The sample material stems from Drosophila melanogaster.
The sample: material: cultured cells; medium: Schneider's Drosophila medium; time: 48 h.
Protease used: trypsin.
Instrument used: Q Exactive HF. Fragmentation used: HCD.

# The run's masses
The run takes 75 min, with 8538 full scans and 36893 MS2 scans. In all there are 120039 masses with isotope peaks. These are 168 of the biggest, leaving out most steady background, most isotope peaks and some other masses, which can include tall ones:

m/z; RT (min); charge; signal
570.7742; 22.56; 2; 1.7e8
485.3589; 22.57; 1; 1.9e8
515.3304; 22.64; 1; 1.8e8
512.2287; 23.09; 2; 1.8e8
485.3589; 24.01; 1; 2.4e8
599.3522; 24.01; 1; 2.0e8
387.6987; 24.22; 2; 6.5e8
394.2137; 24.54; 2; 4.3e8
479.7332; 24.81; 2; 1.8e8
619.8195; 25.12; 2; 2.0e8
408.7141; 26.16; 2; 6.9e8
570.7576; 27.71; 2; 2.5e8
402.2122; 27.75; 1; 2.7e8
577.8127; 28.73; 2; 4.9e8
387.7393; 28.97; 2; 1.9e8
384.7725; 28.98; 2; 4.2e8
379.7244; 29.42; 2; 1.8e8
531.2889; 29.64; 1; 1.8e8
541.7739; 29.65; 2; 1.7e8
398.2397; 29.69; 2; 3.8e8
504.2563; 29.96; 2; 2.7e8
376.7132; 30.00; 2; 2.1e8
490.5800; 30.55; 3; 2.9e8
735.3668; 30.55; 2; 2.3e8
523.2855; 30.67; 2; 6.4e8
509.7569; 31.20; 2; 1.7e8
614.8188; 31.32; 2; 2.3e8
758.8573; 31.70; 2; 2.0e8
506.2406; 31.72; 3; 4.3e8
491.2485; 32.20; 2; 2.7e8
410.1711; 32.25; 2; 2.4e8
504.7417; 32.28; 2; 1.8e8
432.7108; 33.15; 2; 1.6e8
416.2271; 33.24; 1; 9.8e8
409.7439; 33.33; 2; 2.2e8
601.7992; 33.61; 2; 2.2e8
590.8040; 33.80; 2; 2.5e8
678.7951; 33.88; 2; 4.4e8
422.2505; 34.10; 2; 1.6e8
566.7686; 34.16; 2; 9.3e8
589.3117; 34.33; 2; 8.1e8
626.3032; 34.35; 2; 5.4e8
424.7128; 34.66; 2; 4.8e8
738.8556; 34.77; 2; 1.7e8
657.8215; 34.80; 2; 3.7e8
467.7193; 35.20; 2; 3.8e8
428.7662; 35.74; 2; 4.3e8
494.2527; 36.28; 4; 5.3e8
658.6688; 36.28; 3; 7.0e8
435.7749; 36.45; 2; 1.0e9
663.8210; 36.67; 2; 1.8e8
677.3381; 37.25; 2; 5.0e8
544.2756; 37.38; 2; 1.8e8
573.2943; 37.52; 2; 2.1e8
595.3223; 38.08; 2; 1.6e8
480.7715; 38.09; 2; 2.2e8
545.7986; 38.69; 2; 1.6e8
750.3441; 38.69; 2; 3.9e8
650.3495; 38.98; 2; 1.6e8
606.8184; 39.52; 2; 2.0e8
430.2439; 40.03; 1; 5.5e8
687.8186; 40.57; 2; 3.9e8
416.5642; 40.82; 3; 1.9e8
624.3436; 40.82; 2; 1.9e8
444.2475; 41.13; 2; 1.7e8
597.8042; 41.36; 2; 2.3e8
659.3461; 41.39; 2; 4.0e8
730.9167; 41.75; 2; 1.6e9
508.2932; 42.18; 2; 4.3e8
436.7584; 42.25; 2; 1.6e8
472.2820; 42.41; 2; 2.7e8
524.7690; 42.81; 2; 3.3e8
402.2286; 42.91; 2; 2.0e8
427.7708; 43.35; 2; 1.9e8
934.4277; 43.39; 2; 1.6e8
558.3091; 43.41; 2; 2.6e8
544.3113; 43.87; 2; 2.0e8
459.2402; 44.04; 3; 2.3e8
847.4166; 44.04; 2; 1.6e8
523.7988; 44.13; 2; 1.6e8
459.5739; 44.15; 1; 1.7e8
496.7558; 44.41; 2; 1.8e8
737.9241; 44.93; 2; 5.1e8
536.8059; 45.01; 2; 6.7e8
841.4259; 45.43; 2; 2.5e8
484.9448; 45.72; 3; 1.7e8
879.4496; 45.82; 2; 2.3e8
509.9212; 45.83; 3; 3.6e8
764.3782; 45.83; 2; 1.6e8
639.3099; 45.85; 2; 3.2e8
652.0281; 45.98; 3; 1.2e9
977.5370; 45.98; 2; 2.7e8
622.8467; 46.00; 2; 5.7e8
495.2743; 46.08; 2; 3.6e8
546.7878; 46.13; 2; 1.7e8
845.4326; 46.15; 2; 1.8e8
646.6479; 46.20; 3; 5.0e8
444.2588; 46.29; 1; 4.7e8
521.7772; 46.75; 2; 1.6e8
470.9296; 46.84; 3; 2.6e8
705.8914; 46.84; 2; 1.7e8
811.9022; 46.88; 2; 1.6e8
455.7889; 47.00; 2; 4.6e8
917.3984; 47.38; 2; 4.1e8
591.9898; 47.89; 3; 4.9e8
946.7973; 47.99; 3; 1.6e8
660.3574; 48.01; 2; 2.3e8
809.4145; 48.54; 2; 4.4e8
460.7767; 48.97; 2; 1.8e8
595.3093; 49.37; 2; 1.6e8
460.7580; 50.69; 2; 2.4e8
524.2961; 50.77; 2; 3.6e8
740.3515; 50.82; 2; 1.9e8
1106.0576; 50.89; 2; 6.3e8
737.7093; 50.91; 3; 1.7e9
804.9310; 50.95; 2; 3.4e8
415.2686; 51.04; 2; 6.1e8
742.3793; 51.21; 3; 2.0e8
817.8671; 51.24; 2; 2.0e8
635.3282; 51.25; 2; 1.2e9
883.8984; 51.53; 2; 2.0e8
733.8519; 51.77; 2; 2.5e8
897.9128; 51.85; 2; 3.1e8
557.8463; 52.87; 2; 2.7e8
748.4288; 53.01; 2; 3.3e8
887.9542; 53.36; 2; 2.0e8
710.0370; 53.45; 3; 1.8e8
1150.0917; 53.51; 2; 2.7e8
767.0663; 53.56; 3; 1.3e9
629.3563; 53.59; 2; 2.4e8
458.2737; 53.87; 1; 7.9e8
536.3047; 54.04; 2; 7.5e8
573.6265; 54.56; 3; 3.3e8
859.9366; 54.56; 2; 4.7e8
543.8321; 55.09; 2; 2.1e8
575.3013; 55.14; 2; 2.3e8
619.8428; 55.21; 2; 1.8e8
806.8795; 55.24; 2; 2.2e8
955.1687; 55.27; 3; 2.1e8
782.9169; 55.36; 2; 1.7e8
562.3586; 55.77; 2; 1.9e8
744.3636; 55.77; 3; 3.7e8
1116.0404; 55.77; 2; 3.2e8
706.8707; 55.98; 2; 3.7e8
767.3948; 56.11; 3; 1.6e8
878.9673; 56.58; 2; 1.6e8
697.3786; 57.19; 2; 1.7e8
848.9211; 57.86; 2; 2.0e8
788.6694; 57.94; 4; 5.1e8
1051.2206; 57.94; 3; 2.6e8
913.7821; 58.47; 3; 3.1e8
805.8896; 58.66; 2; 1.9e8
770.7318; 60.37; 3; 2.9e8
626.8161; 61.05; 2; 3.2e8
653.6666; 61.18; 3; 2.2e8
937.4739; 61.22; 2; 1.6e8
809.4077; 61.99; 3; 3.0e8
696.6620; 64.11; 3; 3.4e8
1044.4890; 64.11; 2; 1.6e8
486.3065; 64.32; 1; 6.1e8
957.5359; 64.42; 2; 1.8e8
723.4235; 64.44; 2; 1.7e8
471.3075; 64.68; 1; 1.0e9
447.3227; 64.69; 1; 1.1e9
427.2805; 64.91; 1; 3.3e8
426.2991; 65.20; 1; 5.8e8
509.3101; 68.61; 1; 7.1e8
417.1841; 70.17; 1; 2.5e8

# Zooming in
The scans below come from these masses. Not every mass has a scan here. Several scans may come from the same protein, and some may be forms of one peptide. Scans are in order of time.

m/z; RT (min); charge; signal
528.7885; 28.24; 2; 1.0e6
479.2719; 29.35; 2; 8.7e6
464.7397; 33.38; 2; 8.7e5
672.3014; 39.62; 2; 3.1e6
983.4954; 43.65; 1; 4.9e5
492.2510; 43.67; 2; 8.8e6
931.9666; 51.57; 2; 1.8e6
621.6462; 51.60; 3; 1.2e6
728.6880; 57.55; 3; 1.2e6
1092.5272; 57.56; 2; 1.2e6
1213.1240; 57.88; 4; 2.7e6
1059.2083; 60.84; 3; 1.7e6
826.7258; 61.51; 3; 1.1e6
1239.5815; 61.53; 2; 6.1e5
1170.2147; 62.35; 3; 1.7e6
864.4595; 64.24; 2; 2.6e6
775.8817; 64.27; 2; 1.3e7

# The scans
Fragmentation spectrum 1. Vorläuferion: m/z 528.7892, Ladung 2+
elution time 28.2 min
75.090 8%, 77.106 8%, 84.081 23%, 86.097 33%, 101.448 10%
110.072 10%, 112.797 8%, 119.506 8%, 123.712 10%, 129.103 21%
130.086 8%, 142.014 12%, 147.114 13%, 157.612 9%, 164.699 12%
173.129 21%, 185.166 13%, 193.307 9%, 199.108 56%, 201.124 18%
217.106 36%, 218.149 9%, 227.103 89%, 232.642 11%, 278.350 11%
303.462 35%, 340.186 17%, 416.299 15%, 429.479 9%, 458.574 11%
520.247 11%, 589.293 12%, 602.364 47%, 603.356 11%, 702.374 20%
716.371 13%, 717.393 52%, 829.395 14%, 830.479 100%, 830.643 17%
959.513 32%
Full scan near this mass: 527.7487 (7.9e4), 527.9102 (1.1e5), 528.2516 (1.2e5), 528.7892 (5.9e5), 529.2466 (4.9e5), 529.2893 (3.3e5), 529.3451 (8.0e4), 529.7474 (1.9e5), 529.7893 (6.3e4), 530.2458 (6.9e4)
First choice: PELDGEIRK (99%)
From: AT28824p (Pgm2a, Q86NU8)
Peak identities:
75.090 8% = ?, 77.106 8% = ?, 84.081 23% = imm. K-NH3, 86.097 33% = imm. L/I, 101.448 10% = ?
110.072 10% = ?, 112.797 8% = ?, 119.506 8% = ?, 123.712 10% = ?, 129.103 21% = y1-H2O+
130.086 8% = y1-NH3+, 142.014 12% = ?, 147.114 13% = y1+, 157.612 9% = ?, 164.699 12% = ?
173.129 21% = ?, 185.166 13% = ?, 193.307 9% = ?, 199.108 56% = a2+, 201.124 18% = ?
217.106 36% = ?, 218.149 9% = ?, 227.103 89% = b2+, 232.642 11% = ?, 278.350 11% = ?
303.462 35% = ?, 340.186 17% = b3+, 416.299 15% = y3+, 429.479 9% = ?, 458.574 11% = ?
520.247 11% = ?, 589.293 12% = ?, 602.364 47% = y5+, 603.356 11% = ?, 702.374 20% = ?
716.371 13% = ?, 717.393 52% = y6+, 829.395 14% = ?, 830.479 100% = y7+, 830.643 17% = ?
959.513 32% = y8+

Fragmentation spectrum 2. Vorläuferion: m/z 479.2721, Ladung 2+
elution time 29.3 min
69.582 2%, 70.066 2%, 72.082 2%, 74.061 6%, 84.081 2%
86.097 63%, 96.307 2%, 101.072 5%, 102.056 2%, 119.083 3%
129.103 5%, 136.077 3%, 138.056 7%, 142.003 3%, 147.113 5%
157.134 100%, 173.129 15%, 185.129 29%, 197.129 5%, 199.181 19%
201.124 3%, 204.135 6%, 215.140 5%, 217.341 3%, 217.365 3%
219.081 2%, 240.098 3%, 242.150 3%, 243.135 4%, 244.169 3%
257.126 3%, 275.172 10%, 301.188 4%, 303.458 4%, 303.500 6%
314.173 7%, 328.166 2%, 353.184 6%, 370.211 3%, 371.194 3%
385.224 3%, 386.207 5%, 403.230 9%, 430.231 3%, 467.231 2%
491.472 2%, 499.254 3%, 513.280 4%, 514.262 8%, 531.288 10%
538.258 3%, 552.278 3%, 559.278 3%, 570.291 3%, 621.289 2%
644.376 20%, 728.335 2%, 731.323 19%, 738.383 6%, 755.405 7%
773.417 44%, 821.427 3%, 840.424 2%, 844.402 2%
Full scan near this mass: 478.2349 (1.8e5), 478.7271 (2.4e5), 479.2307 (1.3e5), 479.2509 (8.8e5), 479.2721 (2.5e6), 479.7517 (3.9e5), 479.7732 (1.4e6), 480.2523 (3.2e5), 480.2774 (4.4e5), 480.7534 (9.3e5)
First choice: AIELQQAGK (99%)
From: AT28824p (Pgm2a, Q86NU8)
Peak identities:
69.582 2% = ?, 70.066 2% = ?, 72.082 2% = ?, 74.061 6% = ?, 84.081 2% = imm. K-NH3
86.097 63% = imm. L/I, 96.307 2% = ?, 101.072 5% = imm. Q, 102.056 2% = imm. E, 119.083 3% = ?
129.103 5% = y1-H2O+, 136.077 3% = ?, 138.056 7% = ?, 142.003 3% = ?, 147.113 5% = y1+
157.134 100% = a2+, 173.129 15% = ?, 185.129 29% = b2+, 197.129 5% = ?, 199.181 19% = ?
201.124 3% = ?, 204.135 6% = y2+, 215.140 5% = IE-CO internal, 217.341 3% = ?, 217.365 3% = ?
219.081 2% = ?, 240.098 3% = ?, 242.150 3% = LQ internal, 243.135 4% = IE internal, 244.169 3% = ?
257.126 3% = QQ internal, 275.172 10% = y3+, 301.188 4% = ?, 303.458 4% = ?, 303.500 6% = ?
314.173 7% = b3+, 328.166 2% = ?, 353.184 6% = ELQ-H2O internal, 370.211 3% = LQQ internal, 371.194 3% = ELQ internal
385.224 3% = y4-H2O+, 386.207 5% = y4-NH3+, 403.230 9% = y4+, 430.231 3% = ?, 467.231 2% = ?
491.472 2% = ?, 499.254 3% = ELQQ internal, 513.280 4% = ?, 514.262 8% = y5-NH3+, 531.288 10% = y5+
538.258 3% = ?, 552.278 3% = ?, 559.278 3% = ?, 570.291 3% = ?, 621.289 2% = ?
644.376 20% = y6+, 728.335 2% = ?, 731.323 19% = ?, 738.383 6% = ?, 755.405 7% = y7-H2O+
773.417 44% = y7+, 821.427 3% = ?, 840.424 2% = ?, 844.402 2% = ?

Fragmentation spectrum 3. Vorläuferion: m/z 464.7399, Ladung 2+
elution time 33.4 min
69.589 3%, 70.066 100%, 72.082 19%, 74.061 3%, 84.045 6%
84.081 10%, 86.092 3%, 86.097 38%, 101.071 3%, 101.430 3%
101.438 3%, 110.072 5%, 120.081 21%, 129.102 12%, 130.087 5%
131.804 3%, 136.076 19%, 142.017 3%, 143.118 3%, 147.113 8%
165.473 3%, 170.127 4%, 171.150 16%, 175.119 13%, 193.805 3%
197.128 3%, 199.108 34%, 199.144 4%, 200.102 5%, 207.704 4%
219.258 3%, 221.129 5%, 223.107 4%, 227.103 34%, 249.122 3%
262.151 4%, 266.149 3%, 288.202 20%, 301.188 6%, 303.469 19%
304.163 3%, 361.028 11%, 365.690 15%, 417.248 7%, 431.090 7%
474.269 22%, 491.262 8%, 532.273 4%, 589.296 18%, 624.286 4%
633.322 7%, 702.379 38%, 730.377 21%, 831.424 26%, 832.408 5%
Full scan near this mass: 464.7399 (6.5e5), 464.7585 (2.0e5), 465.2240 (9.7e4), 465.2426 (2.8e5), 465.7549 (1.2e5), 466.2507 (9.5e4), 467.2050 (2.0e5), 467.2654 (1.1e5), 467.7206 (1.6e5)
Compared with scan 1, the neutral mass is about 128.10 Da lighter. The peaks in common include that scan's b2+. Shifted by that mass: scan 1's y3+ to 288.202 (y2+ here), y5+ to 474.269 (y4+ here), y6+ to 589.296 (y5+ here), y7+ to 702.379 (y6+ here), y8+ to 831.424 (y7+ here).
First choice: PELDGEIR (99%)
From: AT28824p (Pgm2a, Q86NU8)
Peak identities:
69.589 3% = ?, 70.066 100% = imm. P, 72.082 19% = ?, 74.061 3% = ?, 84.045 6% = imm. E-H2O
84.081 10% = ?, 86.092 3% = ?, 86.097 38% = imm. L/I, 101.071 3% = ?, 101.430 3% = ?
101.438 3% = ?, 110.072 5% = ?, 120.081 21% = ?, 129.102 12% = ?, 130.087 5% = ?
131.804 3% = ?, 136.076 19% = ?, 142.017 3% = ?, 143.118 3% = ?, 147.113 8% = ?
165.473 3% = ?, 170.127 4% = ?, 171.150 16% = ?, 175.119 13% = y1+, 193.805 3% = ?
197.128 3% = ?, 199.108 34% = a2+, 199.144 4% = ?, 200.102 5% = ?, 207.704 4% = ?
219.258 3% = ?, 221.129 5% = ?, 223.107 4% = ?, 227.103 34% = b2+, 249.122 3% = ?
262.151 4% = ?, 266.149 3% = ?, 288.202 20% = y2+, 301.188 6% = ?, 303.469 19% = ?
304.163 3% = ?, 361.028 11% = ?, 365.690 15% = ?, 417.248 7% = y3+, 431.090 7% = ?
474.269 22% = y4+, 491.262 8% = ?, 532.273 4% = ?, 589.296 18% = y5+, 624.286 4% = ?
633.322 7% = ?, 702.379 38% = y6+, 730.377 21% = ?, 831.424 26% = y7+, 832.408 5% = ?

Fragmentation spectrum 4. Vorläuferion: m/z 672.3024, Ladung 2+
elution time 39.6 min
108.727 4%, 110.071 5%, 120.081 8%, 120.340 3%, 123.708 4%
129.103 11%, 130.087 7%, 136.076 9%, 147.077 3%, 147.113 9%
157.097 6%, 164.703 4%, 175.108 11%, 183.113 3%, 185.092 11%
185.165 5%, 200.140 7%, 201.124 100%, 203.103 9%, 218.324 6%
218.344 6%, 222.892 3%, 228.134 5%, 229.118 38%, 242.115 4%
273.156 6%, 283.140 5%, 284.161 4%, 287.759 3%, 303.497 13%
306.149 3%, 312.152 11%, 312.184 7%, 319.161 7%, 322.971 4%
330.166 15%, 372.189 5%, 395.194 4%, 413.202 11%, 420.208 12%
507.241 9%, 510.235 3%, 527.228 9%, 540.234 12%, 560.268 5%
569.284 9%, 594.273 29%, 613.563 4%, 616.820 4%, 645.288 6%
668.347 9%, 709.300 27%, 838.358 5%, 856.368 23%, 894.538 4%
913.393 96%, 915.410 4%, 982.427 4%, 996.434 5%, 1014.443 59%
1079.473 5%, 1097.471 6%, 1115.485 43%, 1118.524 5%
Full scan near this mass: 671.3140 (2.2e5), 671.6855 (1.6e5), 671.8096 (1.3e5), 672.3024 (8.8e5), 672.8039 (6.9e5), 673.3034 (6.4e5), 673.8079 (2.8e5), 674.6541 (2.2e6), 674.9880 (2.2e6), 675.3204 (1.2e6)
First choice: DLTTGFDSSTGDK (99%)
From: AT28824p (Pgm2a, Q86NU8)
Peak identities:
108.727 4% = ?, 110.071 5% = ?, 120.081 8% = imm. F, 120.340 3% = ?, 123.708 4% = ?
129.103 11% = y1-H2O+, 130.087 7% = y1-NH3+, 136.076 9% = ?, 147.077 3% = ?, 147.113 9% = y1+
157.097 6% = ?, 164.703 4% = ?, 175.108 11% = TT-CO internal, 183.113 3% = ?, 185.092 11% = TT-H2O internal
185.165 5% = ?, 200.140 7% = ?, 201.124 100% = a2+, 203.103 9% = TT internal, 218.324 6% = ?
218.344 6% = ?, 222.892 3% = ?, 228.134 5% = ?, 229.118 38% = b2+, 242.115 4% = ?
273.156 6% = ?, 283.140 5% = ?, 284.161 4% = ?, 287.759 3% = ?, 303.497 13% = ?
306.149 3% = ?, 312.152 11% = b3-H2O+, 312.184 7% = ?, 319.161 7% = y3+, 322.971 4% = ?
330.166 15% = b3+, 372.189 5% = ?, 395.194 4% = ?, 413.202 11% = b4-H2O+, 420.208 12% = y4+
507.241 9% = y5+, 510.235 3% = ?, 527.228 9% = ?, 540.234 12% = ?, 560.268 5% = ?
569.284 9% = ?, 594.273 29% = y6+, 613.563 4% = ?, 616.820 4% = ?, 645.288 6% = ?
668.347 9% = ?, 709.300 27% = y7+, 838.358 5% = y8-H2O+, 856.368 23% = y8+, 894.538 4% = ?
913.393 96% = y9+, 915.410 4% = ?, 982.427 4% = ?, 996.434 5% = y10-H2O+, 1014.443 59% = y10+
1079.473 5% = ?, 1097.471 6% = y11-H2O+, 1115.485 43% = y11+, 1118.524 5% = ?

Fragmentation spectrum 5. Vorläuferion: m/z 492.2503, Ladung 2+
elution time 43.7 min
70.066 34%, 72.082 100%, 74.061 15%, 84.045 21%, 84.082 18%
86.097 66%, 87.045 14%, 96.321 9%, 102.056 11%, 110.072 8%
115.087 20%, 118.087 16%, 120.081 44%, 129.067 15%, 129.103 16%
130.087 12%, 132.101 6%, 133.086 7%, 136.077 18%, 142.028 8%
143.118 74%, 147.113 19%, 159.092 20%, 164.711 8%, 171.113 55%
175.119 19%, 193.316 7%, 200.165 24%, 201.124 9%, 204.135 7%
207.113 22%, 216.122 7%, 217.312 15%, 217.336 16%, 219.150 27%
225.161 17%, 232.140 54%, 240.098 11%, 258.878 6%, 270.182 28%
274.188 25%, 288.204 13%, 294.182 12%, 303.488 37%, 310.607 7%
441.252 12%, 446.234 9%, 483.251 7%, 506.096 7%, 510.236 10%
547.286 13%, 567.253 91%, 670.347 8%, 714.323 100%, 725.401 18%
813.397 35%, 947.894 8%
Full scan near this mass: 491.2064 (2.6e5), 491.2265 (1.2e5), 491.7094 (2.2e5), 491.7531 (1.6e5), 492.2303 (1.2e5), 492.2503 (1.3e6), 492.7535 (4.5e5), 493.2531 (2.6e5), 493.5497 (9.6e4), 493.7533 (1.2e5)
First choice: GIVFGYDGR (99%)
From: AT28824p (Pgm2a, Q86NU8)
Peak identities:
70.066 34% = ?, 72.082 100% = imm. V, 74.061 15% = ?, 84.045 21% = ?, 84.082 18% = ?
86.097 66% = imm. L/I, 87.045 14% = ?, 96.321 9% = ?, 102.056 11% = ?, 110.072 8% = ?
115.087 20% = ?, 118.087 16% = ?, 120.081 44% = imm. F, 129.067 15% = ?, 129.103 16% = ?
130.087 12% = ?, 132.101 6% = ?, 133.086 7% = ?, 136.077 18% = imm. Y, 142.028 8% = ?
143.118 74% = a2+, 147.113 19% = ?, 159.092 20% = ?, 164.711 8% = ?, 171.113 55% = b2+
175.119 19% = y1+, 193.316 7% = ?, 200.165 24% = ?, 201.124 9% = ?, 204.135 7% = ?
207.113 22% = ?, 216.122 7% = ?, 217.312 15% = ?, 217.336 16% = ?, 219.150 27% = ?
225.161 17% = ?, 232.140 54% = y2+, 240.098 11% = ?, 258.878 6% = ?, 270.182 28% = b3+
274.188 25% = ?, 288.204 13% = ?, 294.182 12% = ?, 303.488 37% = ?, 310.607 7% = ?
441.252 12% = ?, 446.234 9% = ?, 483.251 7% = precursor-H2O++, 506.096 7% = ?, 510.236 10% = y4+
547.286 13% = ?, 567.253 91% = y5+, 670.347 8% = ?, 714.323 100% = y6+, 725.401 18% = ?
813.397 35% = y7+, 947.894 8% = ?

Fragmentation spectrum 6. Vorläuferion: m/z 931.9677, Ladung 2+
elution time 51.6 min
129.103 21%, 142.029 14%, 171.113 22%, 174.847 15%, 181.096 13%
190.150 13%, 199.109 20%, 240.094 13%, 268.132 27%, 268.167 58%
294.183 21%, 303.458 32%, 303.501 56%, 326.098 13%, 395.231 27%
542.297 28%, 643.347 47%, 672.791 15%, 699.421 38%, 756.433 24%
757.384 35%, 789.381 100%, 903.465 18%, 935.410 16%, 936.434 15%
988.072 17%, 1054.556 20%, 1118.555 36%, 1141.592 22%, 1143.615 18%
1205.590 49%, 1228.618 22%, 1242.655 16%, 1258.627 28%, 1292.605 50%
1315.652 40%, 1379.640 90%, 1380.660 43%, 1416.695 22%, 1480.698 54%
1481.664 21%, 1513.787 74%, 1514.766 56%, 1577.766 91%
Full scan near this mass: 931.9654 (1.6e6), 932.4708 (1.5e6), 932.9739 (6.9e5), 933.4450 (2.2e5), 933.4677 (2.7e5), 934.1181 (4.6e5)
First choice: ATLPTSSSSQM(+15.99)ITFTFK (99%)
From: AT28824p (Pgm2a, Q86NU8)
Peak identities:
129.103 21% = y1-H2O+, 142.029 14% = ?, 171.113 22% = PT-CO internal, 174.847 15% = ?, 181.096 13% = PT-H2O internal
190.150 13% = ?, 199.109 20% = PT internal, 240.094 13% = ?, 268.132 27% = ?, 268.167 58% = b3-H2O+
294.183 21% = y2+, 303.458 32% = ?, 303.501 56% = ?, 326.098 13% = ?, 395.231 27% = y3+
542.297 28% = y4+, 643.347 47% = y5+, 672.791 15% = ?, 699.421 38% = ?, 756.433 24% = y6+
757.384 35% = y14-CH4SO++, 789.381 100% = y14++, 903.465 18% = y7+, 935.410 16% = ?, 936.434 15% = ?
988.072 17% = ?, 1054.556 20% = y9-CH4SO+, 1118.555 36% = y9+, 1141.592 22% = y10-CH4SO+, 1143.615 18% = ?
1205.590 49% = y10+, 1228.618 22% = y11-CH4SO+, 1242.655 16% = ?, 1258.627 28% = ?, 1292.605 50% = y11+
1315.652 40% = y12-CH4SO+, 1379.640 90% = y12+, 1380.660 43% = ?, 1416.695 22% = y13-CH4SO+, 1480.698 54% = y13+
1481.664 21% = ?, 1513.787 74% = ?, 1514.766 56% = ?, 1577.766 91% = y14+

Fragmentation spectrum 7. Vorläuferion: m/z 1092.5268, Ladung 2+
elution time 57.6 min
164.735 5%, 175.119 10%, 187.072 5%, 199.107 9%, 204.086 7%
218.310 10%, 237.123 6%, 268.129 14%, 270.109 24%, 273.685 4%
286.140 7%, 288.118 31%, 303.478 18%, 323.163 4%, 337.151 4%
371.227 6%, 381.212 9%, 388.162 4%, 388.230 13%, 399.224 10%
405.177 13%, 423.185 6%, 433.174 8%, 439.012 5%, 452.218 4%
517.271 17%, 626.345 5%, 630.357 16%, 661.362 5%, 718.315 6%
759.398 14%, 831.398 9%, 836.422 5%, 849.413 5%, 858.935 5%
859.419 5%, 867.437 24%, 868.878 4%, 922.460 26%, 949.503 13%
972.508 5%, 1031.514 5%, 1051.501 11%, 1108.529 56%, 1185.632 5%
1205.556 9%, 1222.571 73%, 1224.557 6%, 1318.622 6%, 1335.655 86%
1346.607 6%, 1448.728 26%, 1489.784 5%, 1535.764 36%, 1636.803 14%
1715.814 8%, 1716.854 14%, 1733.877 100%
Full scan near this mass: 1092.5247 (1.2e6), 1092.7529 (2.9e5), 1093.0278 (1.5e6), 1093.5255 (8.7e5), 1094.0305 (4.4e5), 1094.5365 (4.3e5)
First choice: ADTYPTSILNGEYEIENVR (99%)
From: AT28824p (Pgm2a, Q86NU8)
Peak identities:
164.735 5% = ?, 175.119 10% = y1+, 187.072 5% = b2+, 199.107 9% = PT internal, 204.086 7% = ?
218.310 10% = ?, 237.123 6% = ?, 268.129 14% = PTS-H2O internal, 270.109 24% = b3-H2O+, 273.685 4% = ?
286.140 7% = PTS internal, 288.118 31% = b3+, 303.478 18% = ?, 323.163 4% = ?, 337.151 4% = ?
371.227 6% = ?, 381.212 9% = ?, 388.162 4% = ?, 388.230 13% = y3+, 399.224 10% = PTSI internal
405.177 13% = ?, 423.185 6% = ?, 433.174 8% = b4-H2O+, 439.012 5% = ?, 452.218 4% = ?
517.271 17% = y4+, 626.345 5% = ?, 630.357 16% = y5+, 661.362 5% = ?, 718.315 6% = ?
759.398 14% = y6+, 831.398 9% = b8-H2O+, 836.422 5% = ?, 849.413 5% = ?, 858.935 5% = y15-NH3++
859.419 5% = ?, 867.437 24% = y15++, 868.878 4% = ?, 922.460 26% = y7+, 949.503 13% = ?
972.508 5% = ?, 1031.514 5% = ?, 1051.501 11% = y8+, 1108.529 56% = y9+, 1185.632 5% = ?
1205.556 9% = y10-NH3+, 1222.571 73% = y10+, 1224.557 6% = ?, 1318.622 6% = y11-NH3+, 1335.655 86% = y11+
1346.607 6% = ?, 1448.728 26% = y12+, 1489.784 5% = ?, 1535.764 36% = y13+, 1636.803 14% = y14+
1715.814 8% = ?, 1716.854 14% = y15-NH3+, 1733.877 100% = y15+

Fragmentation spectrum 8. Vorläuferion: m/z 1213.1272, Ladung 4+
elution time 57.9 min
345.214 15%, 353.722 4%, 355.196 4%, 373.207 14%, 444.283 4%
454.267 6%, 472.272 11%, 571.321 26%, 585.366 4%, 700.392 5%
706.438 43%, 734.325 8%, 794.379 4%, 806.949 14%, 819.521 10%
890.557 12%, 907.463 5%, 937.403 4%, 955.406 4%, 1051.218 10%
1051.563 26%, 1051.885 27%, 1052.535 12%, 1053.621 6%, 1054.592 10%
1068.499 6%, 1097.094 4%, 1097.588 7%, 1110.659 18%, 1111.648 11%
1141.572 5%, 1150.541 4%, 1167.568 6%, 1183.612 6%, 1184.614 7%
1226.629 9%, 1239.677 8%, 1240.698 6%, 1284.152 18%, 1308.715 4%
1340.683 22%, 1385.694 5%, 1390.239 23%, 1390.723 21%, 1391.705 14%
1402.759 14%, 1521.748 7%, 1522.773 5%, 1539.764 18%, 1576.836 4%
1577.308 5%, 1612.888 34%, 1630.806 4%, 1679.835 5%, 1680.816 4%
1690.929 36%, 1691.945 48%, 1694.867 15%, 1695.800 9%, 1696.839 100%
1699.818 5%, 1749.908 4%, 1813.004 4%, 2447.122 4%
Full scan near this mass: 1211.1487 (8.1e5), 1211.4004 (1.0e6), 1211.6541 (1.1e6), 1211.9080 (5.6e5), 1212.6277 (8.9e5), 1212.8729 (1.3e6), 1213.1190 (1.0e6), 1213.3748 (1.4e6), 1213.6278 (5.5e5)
First choice: no peptide assigned

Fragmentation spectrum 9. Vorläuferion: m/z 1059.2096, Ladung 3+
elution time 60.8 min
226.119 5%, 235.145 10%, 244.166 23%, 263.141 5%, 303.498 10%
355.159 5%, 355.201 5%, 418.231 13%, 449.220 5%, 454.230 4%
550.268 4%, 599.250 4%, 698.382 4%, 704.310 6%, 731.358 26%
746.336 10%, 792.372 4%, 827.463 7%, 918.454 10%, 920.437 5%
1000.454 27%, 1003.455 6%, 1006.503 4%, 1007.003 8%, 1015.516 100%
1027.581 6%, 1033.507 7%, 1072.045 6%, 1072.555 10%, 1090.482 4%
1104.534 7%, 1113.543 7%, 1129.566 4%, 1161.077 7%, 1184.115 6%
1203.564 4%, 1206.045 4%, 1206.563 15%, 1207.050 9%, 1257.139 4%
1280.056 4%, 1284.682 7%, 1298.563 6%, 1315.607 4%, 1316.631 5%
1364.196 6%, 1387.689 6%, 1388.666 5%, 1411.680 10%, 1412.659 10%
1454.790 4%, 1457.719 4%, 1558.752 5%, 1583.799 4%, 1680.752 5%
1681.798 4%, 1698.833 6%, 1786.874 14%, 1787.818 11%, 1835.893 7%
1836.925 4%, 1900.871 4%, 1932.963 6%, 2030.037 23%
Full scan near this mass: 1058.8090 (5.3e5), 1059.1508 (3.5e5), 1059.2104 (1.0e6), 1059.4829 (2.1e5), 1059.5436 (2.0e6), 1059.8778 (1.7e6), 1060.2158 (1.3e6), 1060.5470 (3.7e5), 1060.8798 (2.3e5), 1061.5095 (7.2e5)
First choice: VYWTNGAQIIPPHDEGIQESILNNLEPK (99%)
From: AT28824p (Pgm2a, Q86NU8)
Peak identities:
226.119 5% = ?, 235.145 10% = a2+, 244.166 23% = y2+, 263.141 5% = b2+, 303.498 10% = ?
355.159 5% = ?, 355.201 5% = y3-H2O+, 418.231 13% = ?, 449.220 5% = b3+, 454.230 4% = NLEP internal
550.268 4% = b4+, 599.250 4% = ?, 698.382 4% = ?, 704.310 6% = b6-NH3+, 731.358 26% = ?
746.336 10% = ?, 792.372 4% = b7+, 827.463 7% = y7+, 918.454 10% = y16++, 920.437 5% = b8+
1000.454 27% = ?, 1003.455 6% = ?, 1006.503 4% = y18-H2O++, 1007.003 8% = y18-NH3++, 1015.516 100% = y18++
1027.581 6% = y9+, 1033.507 7% = b9+, 1072.045 6% = y19++, 1072.555 10% = y19++ isotope, 1090.482 4% = ?
1104.534 7% = ?, 1113.543 7% = ?, 1129.566 4% = b10-NH3+, 1161.077 7% = ?, 1184.115 6% = y21-NH3++
1203.564 4% = ?, 1206.045 4% = ?, 1206.563 15% = ?, 1207.050 9% = ?, 1257.139 4% = ?
1280.056 4% = ?, 1284.682 7% = y11+, 1298.563 6% = ?, 1315.607 4% = ?, 1316.631 5% = ?
1364.196 6% = y25++, 1387.689 6% = ?, 1388.666 5% = ?, 1411.680 10% = ?, 1412.659 10% = ?
1454.790 4% = y13+, 1457.719 4% = b26-H2O++, 1558.752 5% = ?, 1583.799 4% = y14+, 1680.752 5% = ?
1681.798 4% = y15-NH3+, 1698.833 6% = y15+, 1786.874 14% = ?, 1787.818 11% = ?, 1835.893 7% = y16+
1836.925 4% = ?, 1900.871 4% = ?, 1932.963 6% = y17+, 2030.037 23% = y18+

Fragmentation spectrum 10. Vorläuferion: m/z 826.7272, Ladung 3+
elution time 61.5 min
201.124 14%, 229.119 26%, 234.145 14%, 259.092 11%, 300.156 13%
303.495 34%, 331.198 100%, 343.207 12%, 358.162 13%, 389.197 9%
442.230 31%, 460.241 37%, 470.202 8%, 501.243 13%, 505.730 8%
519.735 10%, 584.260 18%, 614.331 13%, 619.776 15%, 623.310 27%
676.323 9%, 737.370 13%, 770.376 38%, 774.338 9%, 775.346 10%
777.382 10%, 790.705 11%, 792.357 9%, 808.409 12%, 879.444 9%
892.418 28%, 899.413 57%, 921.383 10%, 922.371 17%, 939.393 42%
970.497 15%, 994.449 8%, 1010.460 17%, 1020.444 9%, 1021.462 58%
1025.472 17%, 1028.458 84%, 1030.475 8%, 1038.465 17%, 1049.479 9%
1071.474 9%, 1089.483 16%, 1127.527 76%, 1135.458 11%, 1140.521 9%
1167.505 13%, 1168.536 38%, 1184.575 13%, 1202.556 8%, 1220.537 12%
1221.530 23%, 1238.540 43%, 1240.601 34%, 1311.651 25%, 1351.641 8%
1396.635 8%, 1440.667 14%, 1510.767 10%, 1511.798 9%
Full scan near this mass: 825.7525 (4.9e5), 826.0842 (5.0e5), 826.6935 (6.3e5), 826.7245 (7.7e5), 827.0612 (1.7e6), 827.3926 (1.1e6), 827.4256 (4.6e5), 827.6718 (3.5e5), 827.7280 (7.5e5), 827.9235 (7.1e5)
First choice: LTNTM(+15.99)NTM(+15.99)VEAIVEEFYEPSK (90%)
From: AT28824p (Pgm2a, Q86NU8)
Peak identities:
201.124 14% = VE-CO internal, 229.119 26% = VE internal, 234.145 14% = y2+, 259.092 11% = EE internal, 300.156 13% = VEA internal
303.495 34% = ?, 331.198 100% = y3+, 343.207 12% = ?, 358.162 13% = VEE internal, 389.197 9% = ?
442.230 31% = y4-H2O+, 460.241 37% = y4+, 470.202 8% = ?, 501.243 13% = ?, 505.730 8% = y8-H2O++
519.735 10% = ?, 584.260 18% = ?, 614.331 13% = ?, 619.776 15% = ?, 623.310 27% = y5+
676.323 9% = ?, 737.370 13% = ?, 770.376 38% = y6+, 774.338 9% = ?, 775.346 10% = ?
777.382 10% = ?, 790.705 11% = ?, 792.357 9% = b7+, 808.409 12% = ?, 879.444 9% = ?
892.418 28% = ?, 899.413 57% = y7+, 921.383 10% = b8-H2O+, 922.371 17% = b8-NH3+, 939.393 42% = b8+
970.497 15% = ?, 994.449 8% = ?, 1010.460 17% = a9+, 1020.444 9% = b9-H2O+, 1021.462 58% = ?
1025.472 17% = ?, 1028.458 84% = y8+, 1030.475 8% = ?, 1038.465 17% = b9+, 1049.479 9% = ?
1071.474 9% = ?, 1089.483 16% = ?, 1127.527 76% = y9+, 1135.458 11% = ?, 1140.521 9% = ?
1167.505 13% = b10+, 1168.536 38% = ?, 1184.575 13% = ?, 1202.556 8% = ?, 1220.537 12% = b11-H2O+
1221.530 23% = ?, 1238.540 43% = b11+, 1240.601 34% = y10+, 1311.651 25% = y11+, 1351.641 8% = ?
1396.635 8% = ?, 1440.667 14% = ?, 1510.767 10% = ?, 1511.798 9% = ?

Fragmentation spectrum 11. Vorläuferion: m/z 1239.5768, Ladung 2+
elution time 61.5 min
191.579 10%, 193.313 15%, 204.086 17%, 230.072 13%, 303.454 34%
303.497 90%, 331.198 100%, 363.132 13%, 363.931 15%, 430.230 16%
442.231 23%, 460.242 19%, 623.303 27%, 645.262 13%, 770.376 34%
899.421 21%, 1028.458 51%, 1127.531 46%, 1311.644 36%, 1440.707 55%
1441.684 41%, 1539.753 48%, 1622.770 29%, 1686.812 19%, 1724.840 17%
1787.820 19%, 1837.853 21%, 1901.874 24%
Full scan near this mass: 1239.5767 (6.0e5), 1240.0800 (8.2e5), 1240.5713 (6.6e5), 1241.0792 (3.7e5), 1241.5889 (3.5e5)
Same neutral mass as scan 10, at another charge and at about the same time. Shared peaks include that scan's y3+, y4+, y5+, y6+, y7+, y8+, y9+ and y11+.
First choice: LTNTM(+15.99)NTM(+15.99)VEAIVEEFYEPSK (99%)
From: AT28824p (Pgm2a, Q86NU8)
Peak identities:
191.579 10% = ?, 193.313 15% = ?, 204.086 17% = ?, 230.072 13% = ?, 303.454 34% = ?
303.497 90% = ?, 331.198 100% = y3+, 363.132 13% = NTM(+15.99) internal, 363.931 15% = ?, 430.230 16% = b4+
442.231 23% = y4-H2O+, 460.242 19% = y4+, 623.303 27% = y5+, 645.262 13% = ?, 770.376 34% = y6+
899.421 21% = y7+, 1028.458 51% = y8+, 1127.531 46% = y9+, 1311.644 36% = y11+, 1440.707 55% = y12+
1441.684 41% = ?, 1539.753 48% = y13+, 1622.770 29% = ?, 1686.812 19% = y14+, 1724.840 17% = ?
1787.820 19% = y15+, 1837.853 21% = b16-H2O+, 1901.874 24% = y16+

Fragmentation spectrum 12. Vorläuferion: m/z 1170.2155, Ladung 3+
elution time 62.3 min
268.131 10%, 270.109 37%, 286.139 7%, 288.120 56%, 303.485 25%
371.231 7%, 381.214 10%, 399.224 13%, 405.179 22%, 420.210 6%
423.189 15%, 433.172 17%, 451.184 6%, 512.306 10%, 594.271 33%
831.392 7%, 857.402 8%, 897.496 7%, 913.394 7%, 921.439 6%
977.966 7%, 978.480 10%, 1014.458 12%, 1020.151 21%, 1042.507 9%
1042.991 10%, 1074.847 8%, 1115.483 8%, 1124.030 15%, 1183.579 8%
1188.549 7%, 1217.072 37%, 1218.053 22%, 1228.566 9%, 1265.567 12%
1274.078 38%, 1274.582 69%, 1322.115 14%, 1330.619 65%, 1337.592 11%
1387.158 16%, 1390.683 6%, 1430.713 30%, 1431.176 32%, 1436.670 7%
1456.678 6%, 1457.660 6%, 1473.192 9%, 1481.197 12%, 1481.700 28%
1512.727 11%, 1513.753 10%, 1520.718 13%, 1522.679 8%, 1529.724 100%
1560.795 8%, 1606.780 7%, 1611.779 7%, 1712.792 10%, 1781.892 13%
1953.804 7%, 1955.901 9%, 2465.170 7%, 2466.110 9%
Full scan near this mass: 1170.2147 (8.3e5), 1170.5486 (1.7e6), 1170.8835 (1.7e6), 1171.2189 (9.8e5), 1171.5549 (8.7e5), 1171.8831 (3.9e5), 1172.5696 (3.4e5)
Relative to scan 7, the neutral mass is about 1324.59 Da heavier. Recurring here: that scan's b3+. Moved by the same mass, divided by the ion's charge: scan 7's y3+ to 1712.792 (y16+ here), y15++ to 1529.724 (y28++ here).
First choice: ADTYPTSILNGEYEIENVRDLTTGFDSSTGDK (99%)
From: AT28824p (Pgm2a, Q86NU8)
Peak identities:
268.131 10% = PTS-H2O internal, 270.109 37% = b3-H2O+, 286.139 7% = PTS internal, 288.120 56% = b3+, 303.485 25% = ?
371.231 7% = ?, 381.214 10% = ?, 399.224 13% = PTSI internal, 405.179 22% = ?, 420.210 6% = y4+
423.189 15% = a4+, 433.172 17% = b4-H2O+, 451.184 6% = b4+, 512.306 10% = PTSIL internal, 594.271 33% = y6+
831.392 7% = b8-H2O+, 857.402 8% = ?, 897.496 7% = ?, 913.394 7% = y9+, 921.439 6% = y17++
977.966 7% = y18++, 978.480 10% = ?, 1014.458 12% = ?, 1020.151 21% = ?, 1042.507 9% = y19++
1042.991 10% = ?, 1074.847 8% = ?, 1115.483 8% = y11+, 1124.030 15% = y20++, 1183.579 8% = ?
1188.549 7% = y21++, 1217.072 37% = y22++, 1218.053 22% = ?, 1228.566 9% = y12+, 1265.567 12% = y23-NH3++
1274.078 38% = y23++, 1274.582 69% = y23++ isotope, 1322.115 14% = y24-NH3++, 1330.619 65% = y24++, 1337.592 11% = ?
1387.158 16% = y25++, 1390.683 6% = ?, 1430.713 30% = ?, 1431.176 32% = ?, 1436.670 7% = ?
1456.678 6% = ?, 1457.660 6% = ?, 1473.192 9% = ?, 1481.197 12% = y27++, 1481.700 28% = y14-H2O+
1512.727 11% = ?, 1513.753 10% = ?, 1520.718 13% = y28-H2O++, 1522.679 8% = ?, 1529.724 100% = y28++
1560.795 8% = ?, 1606.780 7% = ?, 1611.779 7% = ?, 1712.792 10% = y16+, 1781.892 13% = ?
1953.804 7% = ?, 1955.901 9% = ?, 2465.170 7% = ?, 2466.110 9% = ?

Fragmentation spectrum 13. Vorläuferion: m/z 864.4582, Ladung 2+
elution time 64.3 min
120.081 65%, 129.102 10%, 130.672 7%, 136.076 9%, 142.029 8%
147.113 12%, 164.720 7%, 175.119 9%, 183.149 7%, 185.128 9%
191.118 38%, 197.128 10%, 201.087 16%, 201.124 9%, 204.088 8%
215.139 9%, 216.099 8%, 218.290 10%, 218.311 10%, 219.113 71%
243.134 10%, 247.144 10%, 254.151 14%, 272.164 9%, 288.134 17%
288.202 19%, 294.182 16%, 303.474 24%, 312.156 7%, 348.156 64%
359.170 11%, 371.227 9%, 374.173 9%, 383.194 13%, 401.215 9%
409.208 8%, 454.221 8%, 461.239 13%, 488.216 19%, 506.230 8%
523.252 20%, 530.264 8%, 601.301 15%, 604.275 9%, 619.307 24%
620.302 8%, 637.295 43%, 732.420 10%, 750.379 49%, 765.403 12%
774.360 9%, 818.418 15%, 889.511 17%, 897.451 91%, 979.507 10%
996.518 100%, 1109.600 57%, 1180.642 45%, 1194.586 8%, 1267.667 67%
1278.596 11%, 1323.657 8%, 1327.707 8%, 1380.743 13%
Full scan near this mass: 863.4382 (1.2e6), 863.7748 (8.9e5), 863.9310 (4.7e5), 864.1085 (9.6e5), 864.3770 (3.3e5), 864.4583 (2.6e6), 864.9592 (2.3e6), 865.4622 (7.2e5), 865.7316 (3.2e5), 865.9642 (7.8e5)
First choice: FAELSAIVFLNNDFK (99%)
From: AT28824p (Pgm2a, Q86NU8)
Peak identities:
120.081 65% = imm. F, 129.102 10% = y1-H2O+, 130.672 7% = ?, 136.076 9% = ?, 142.029 8% = ?
147.113 12% = y1+, 164.720 7% = ?, 175.119 9% = ?, 183.149 7% = ?, 185.128 9% = AI internal
191.118 38% = a2+, 197.128 10% = ?, 201.087 16% = AE internal, 201.124 9% = LS internal, 204.088 8% = ?
215.139 9% = EL-CO internal, 216.099 8% = ?, 218.290 10% = ?, 218.311 10% = ?, 219.113 71% = b2+
243.134 10% = EL internal, 247.144 10% = VF internal, 254.151 14% = ?, 272.164 9% = ?, 288.134 17% = ?
288.202 19% = ?, 294.182 16% = y2+, 303.474 24% = ?, 312.156 7% = ?, 348.156 64% = b3+
359.170 11% = ?, 371.227 9% = SAIV internal, 374.173 9% = ?, 383.194 13% = ?, 401.215 9% = ?
409.208 8% = y3+, 454.221 8% = ?, 461.239 13% = b4+, 488.216 19% = ?, 506.230 8% = y4-NH3+
523.252 20% = y4+, 530.264 8% = b5-H2O+, 601.301 15% = b6-H2O+, 604.275 9% = ?, 619.307 24% = b6+
620.302 8% = ?, 637.295 43% = y5+, 732.420 10% = ?, 750.379 49% = y6+, 765.403 12% = ?
774.360 9% = ?, 818.418 15% = ?, 889.511 17% = ?, 897.451 91% = y7+, 979.507 10% = ?
996.518 100% = y8+, 1109.600 57% = y9+, 1180.642 45% = y10+, 1194.586 8% = ?, 1267.667 67% = y11+
1278.596 11% = ?, 1323.657 8% = ?, 1327.707 8% = ?, 1380.743 13% = y12+

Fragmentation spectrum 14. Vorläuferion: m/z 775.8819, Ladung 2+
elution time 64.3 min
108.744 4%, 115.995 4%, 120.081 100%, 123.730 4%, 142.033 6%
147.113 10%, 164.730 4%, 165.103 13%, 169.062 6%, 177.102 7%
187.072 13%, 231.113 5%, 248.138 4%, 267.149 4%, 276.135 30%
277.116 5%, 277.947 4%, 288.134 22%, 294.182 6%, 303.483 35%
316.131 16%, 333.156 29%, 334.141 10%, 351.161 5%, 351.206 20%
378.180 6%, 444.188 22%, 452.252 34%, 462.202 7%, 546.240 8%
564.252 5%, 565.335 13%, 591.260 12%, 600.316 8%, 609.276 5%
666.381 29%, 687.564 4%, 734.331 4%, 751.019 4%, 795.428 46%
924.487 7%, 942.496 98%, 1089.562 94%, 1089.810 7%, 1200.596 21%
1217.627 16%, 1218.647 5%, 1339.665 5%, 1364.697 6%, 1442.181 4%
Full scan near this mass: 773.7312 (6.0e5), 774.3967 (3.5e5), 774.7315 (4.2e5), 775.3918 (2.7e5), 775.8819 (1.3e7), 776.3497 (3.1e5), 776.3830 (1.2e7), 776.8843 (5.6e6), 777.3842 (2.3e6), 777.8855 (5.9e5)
First choice: EGFQFFETLTGFK (99%)
From: AT28824p (Pgm2a, Q86NU8)
Peak identities:
108.744 4% = ?, 115.995 4% = ?, 120.081 100% = imm. F, 123.730 4% = ?, 142.033 6% = ?
147.113 10% = y1+, 164.730 4% = ?, 165.103 13% = ?, 169.062 6% = b2-H2O+, 177.102 7% = ?
187.072 13% = b2+, 231.113 5% = ?, 248.138 4% = FQ-CO internal, 267.149 4% = ?, 276.135 30% = FQ internal
277.116 5% = ?, 277.947 4% = ?, 288.134 22% = ?, 294.182 6% = y2+, 303.483 35% = ?
316.131 16% = b3-H2O+, 333.156 29% = GFQ internal, 334.141 10% = b3+, 351.161 5% = ?, 351.206 20% = y3+
378.180 6% = ?, 444.188 22% = b4-H2O+, 452.252 34% = y4+, 462.202 7% = b4+, 546.240 8% = ?
564.252 5% = ?, 565.335 13% = y5+, 591.260 12% = b5-H2O+, 600.316 8% = y10-H2O++, 609.276 5% = b5+
666.381 29% = y6+, 687.564 4% = ?, 734.331 4% = ?, 751.019 4% = ?, 795.428 46% = y7+
924.487 7% = y8-H2O+, 942.496 98% = y8+, 1089.562 94% = y9+, 1089.810 7% = ?, 1200.596 21% = y10-NH3+
1217.627 16% = y10+, 1218.647 5% = ?, 1339.665 5% = ?, 1364.697 6% = y11+, 1442.181 4% = ?

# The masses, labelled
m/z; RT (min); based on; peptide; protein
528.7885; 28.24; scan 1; PELDGEIRK; Pgm2a
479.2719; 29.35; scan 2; AIELQQAGK; Pgm2a
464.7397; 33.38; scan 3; PELDGEIR; Pgm2a
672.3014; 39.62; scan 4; DLTTGFDSSTGDK; Pgm2a
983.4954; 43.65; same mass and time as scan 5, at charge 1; GIVFGYDGR; Pgm2a
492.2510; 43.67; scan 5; GIVFGYDGR; Pgm2a
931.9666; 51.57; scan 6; ATLPTSSSSQM(+15.99)ITFTFK; Pgm2a
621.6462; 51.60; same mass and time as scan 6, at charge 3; ATLPTSSSSQM(+15.99)ITFTFK; Pgm2a
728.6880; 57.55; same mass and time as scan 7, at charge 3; ADTYPTSILNGEYEIENVR; Pgm2a
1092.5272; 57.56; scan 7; ADTYPTSILNGEYEIENVR; Pgm2a
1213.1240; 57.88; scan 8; not assigned; -
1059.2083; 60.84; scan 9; VYWTNGAQIIPPHDEGIQESILNNLEPK; Pgm2a
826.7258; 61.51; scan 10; LTNTM(+15.99)NTM(+15.99)VEAIVEEFYEPSK; Pgm2a
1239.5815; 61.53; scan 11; LTNTM(+15.99)NTM(+15.99)VEAIVEEFYEPSK; Pgm2a
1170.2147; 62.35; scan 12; ADTYPTSILNGEYEIENVRDLTTGFDSSTGDK; Pgm2a
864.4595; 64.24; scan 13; FAELSAIVFLNNDFK; Pgm2a
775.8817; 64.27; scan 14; EGFQFFETLTGFK; Pgm2a

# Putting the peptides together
- Scans 1, 2, 3, 4, 5, 6, 7, 9, 10, 11, 12, 13 and 14: 12 peptides of AT28824p (Pgm2a, Q86NU8). These scans cover residues 40-48, 130-138, 144-158, 200-227, 416-428, 434-442, 531-562, 564-580 and 614-634 of its 642 residues.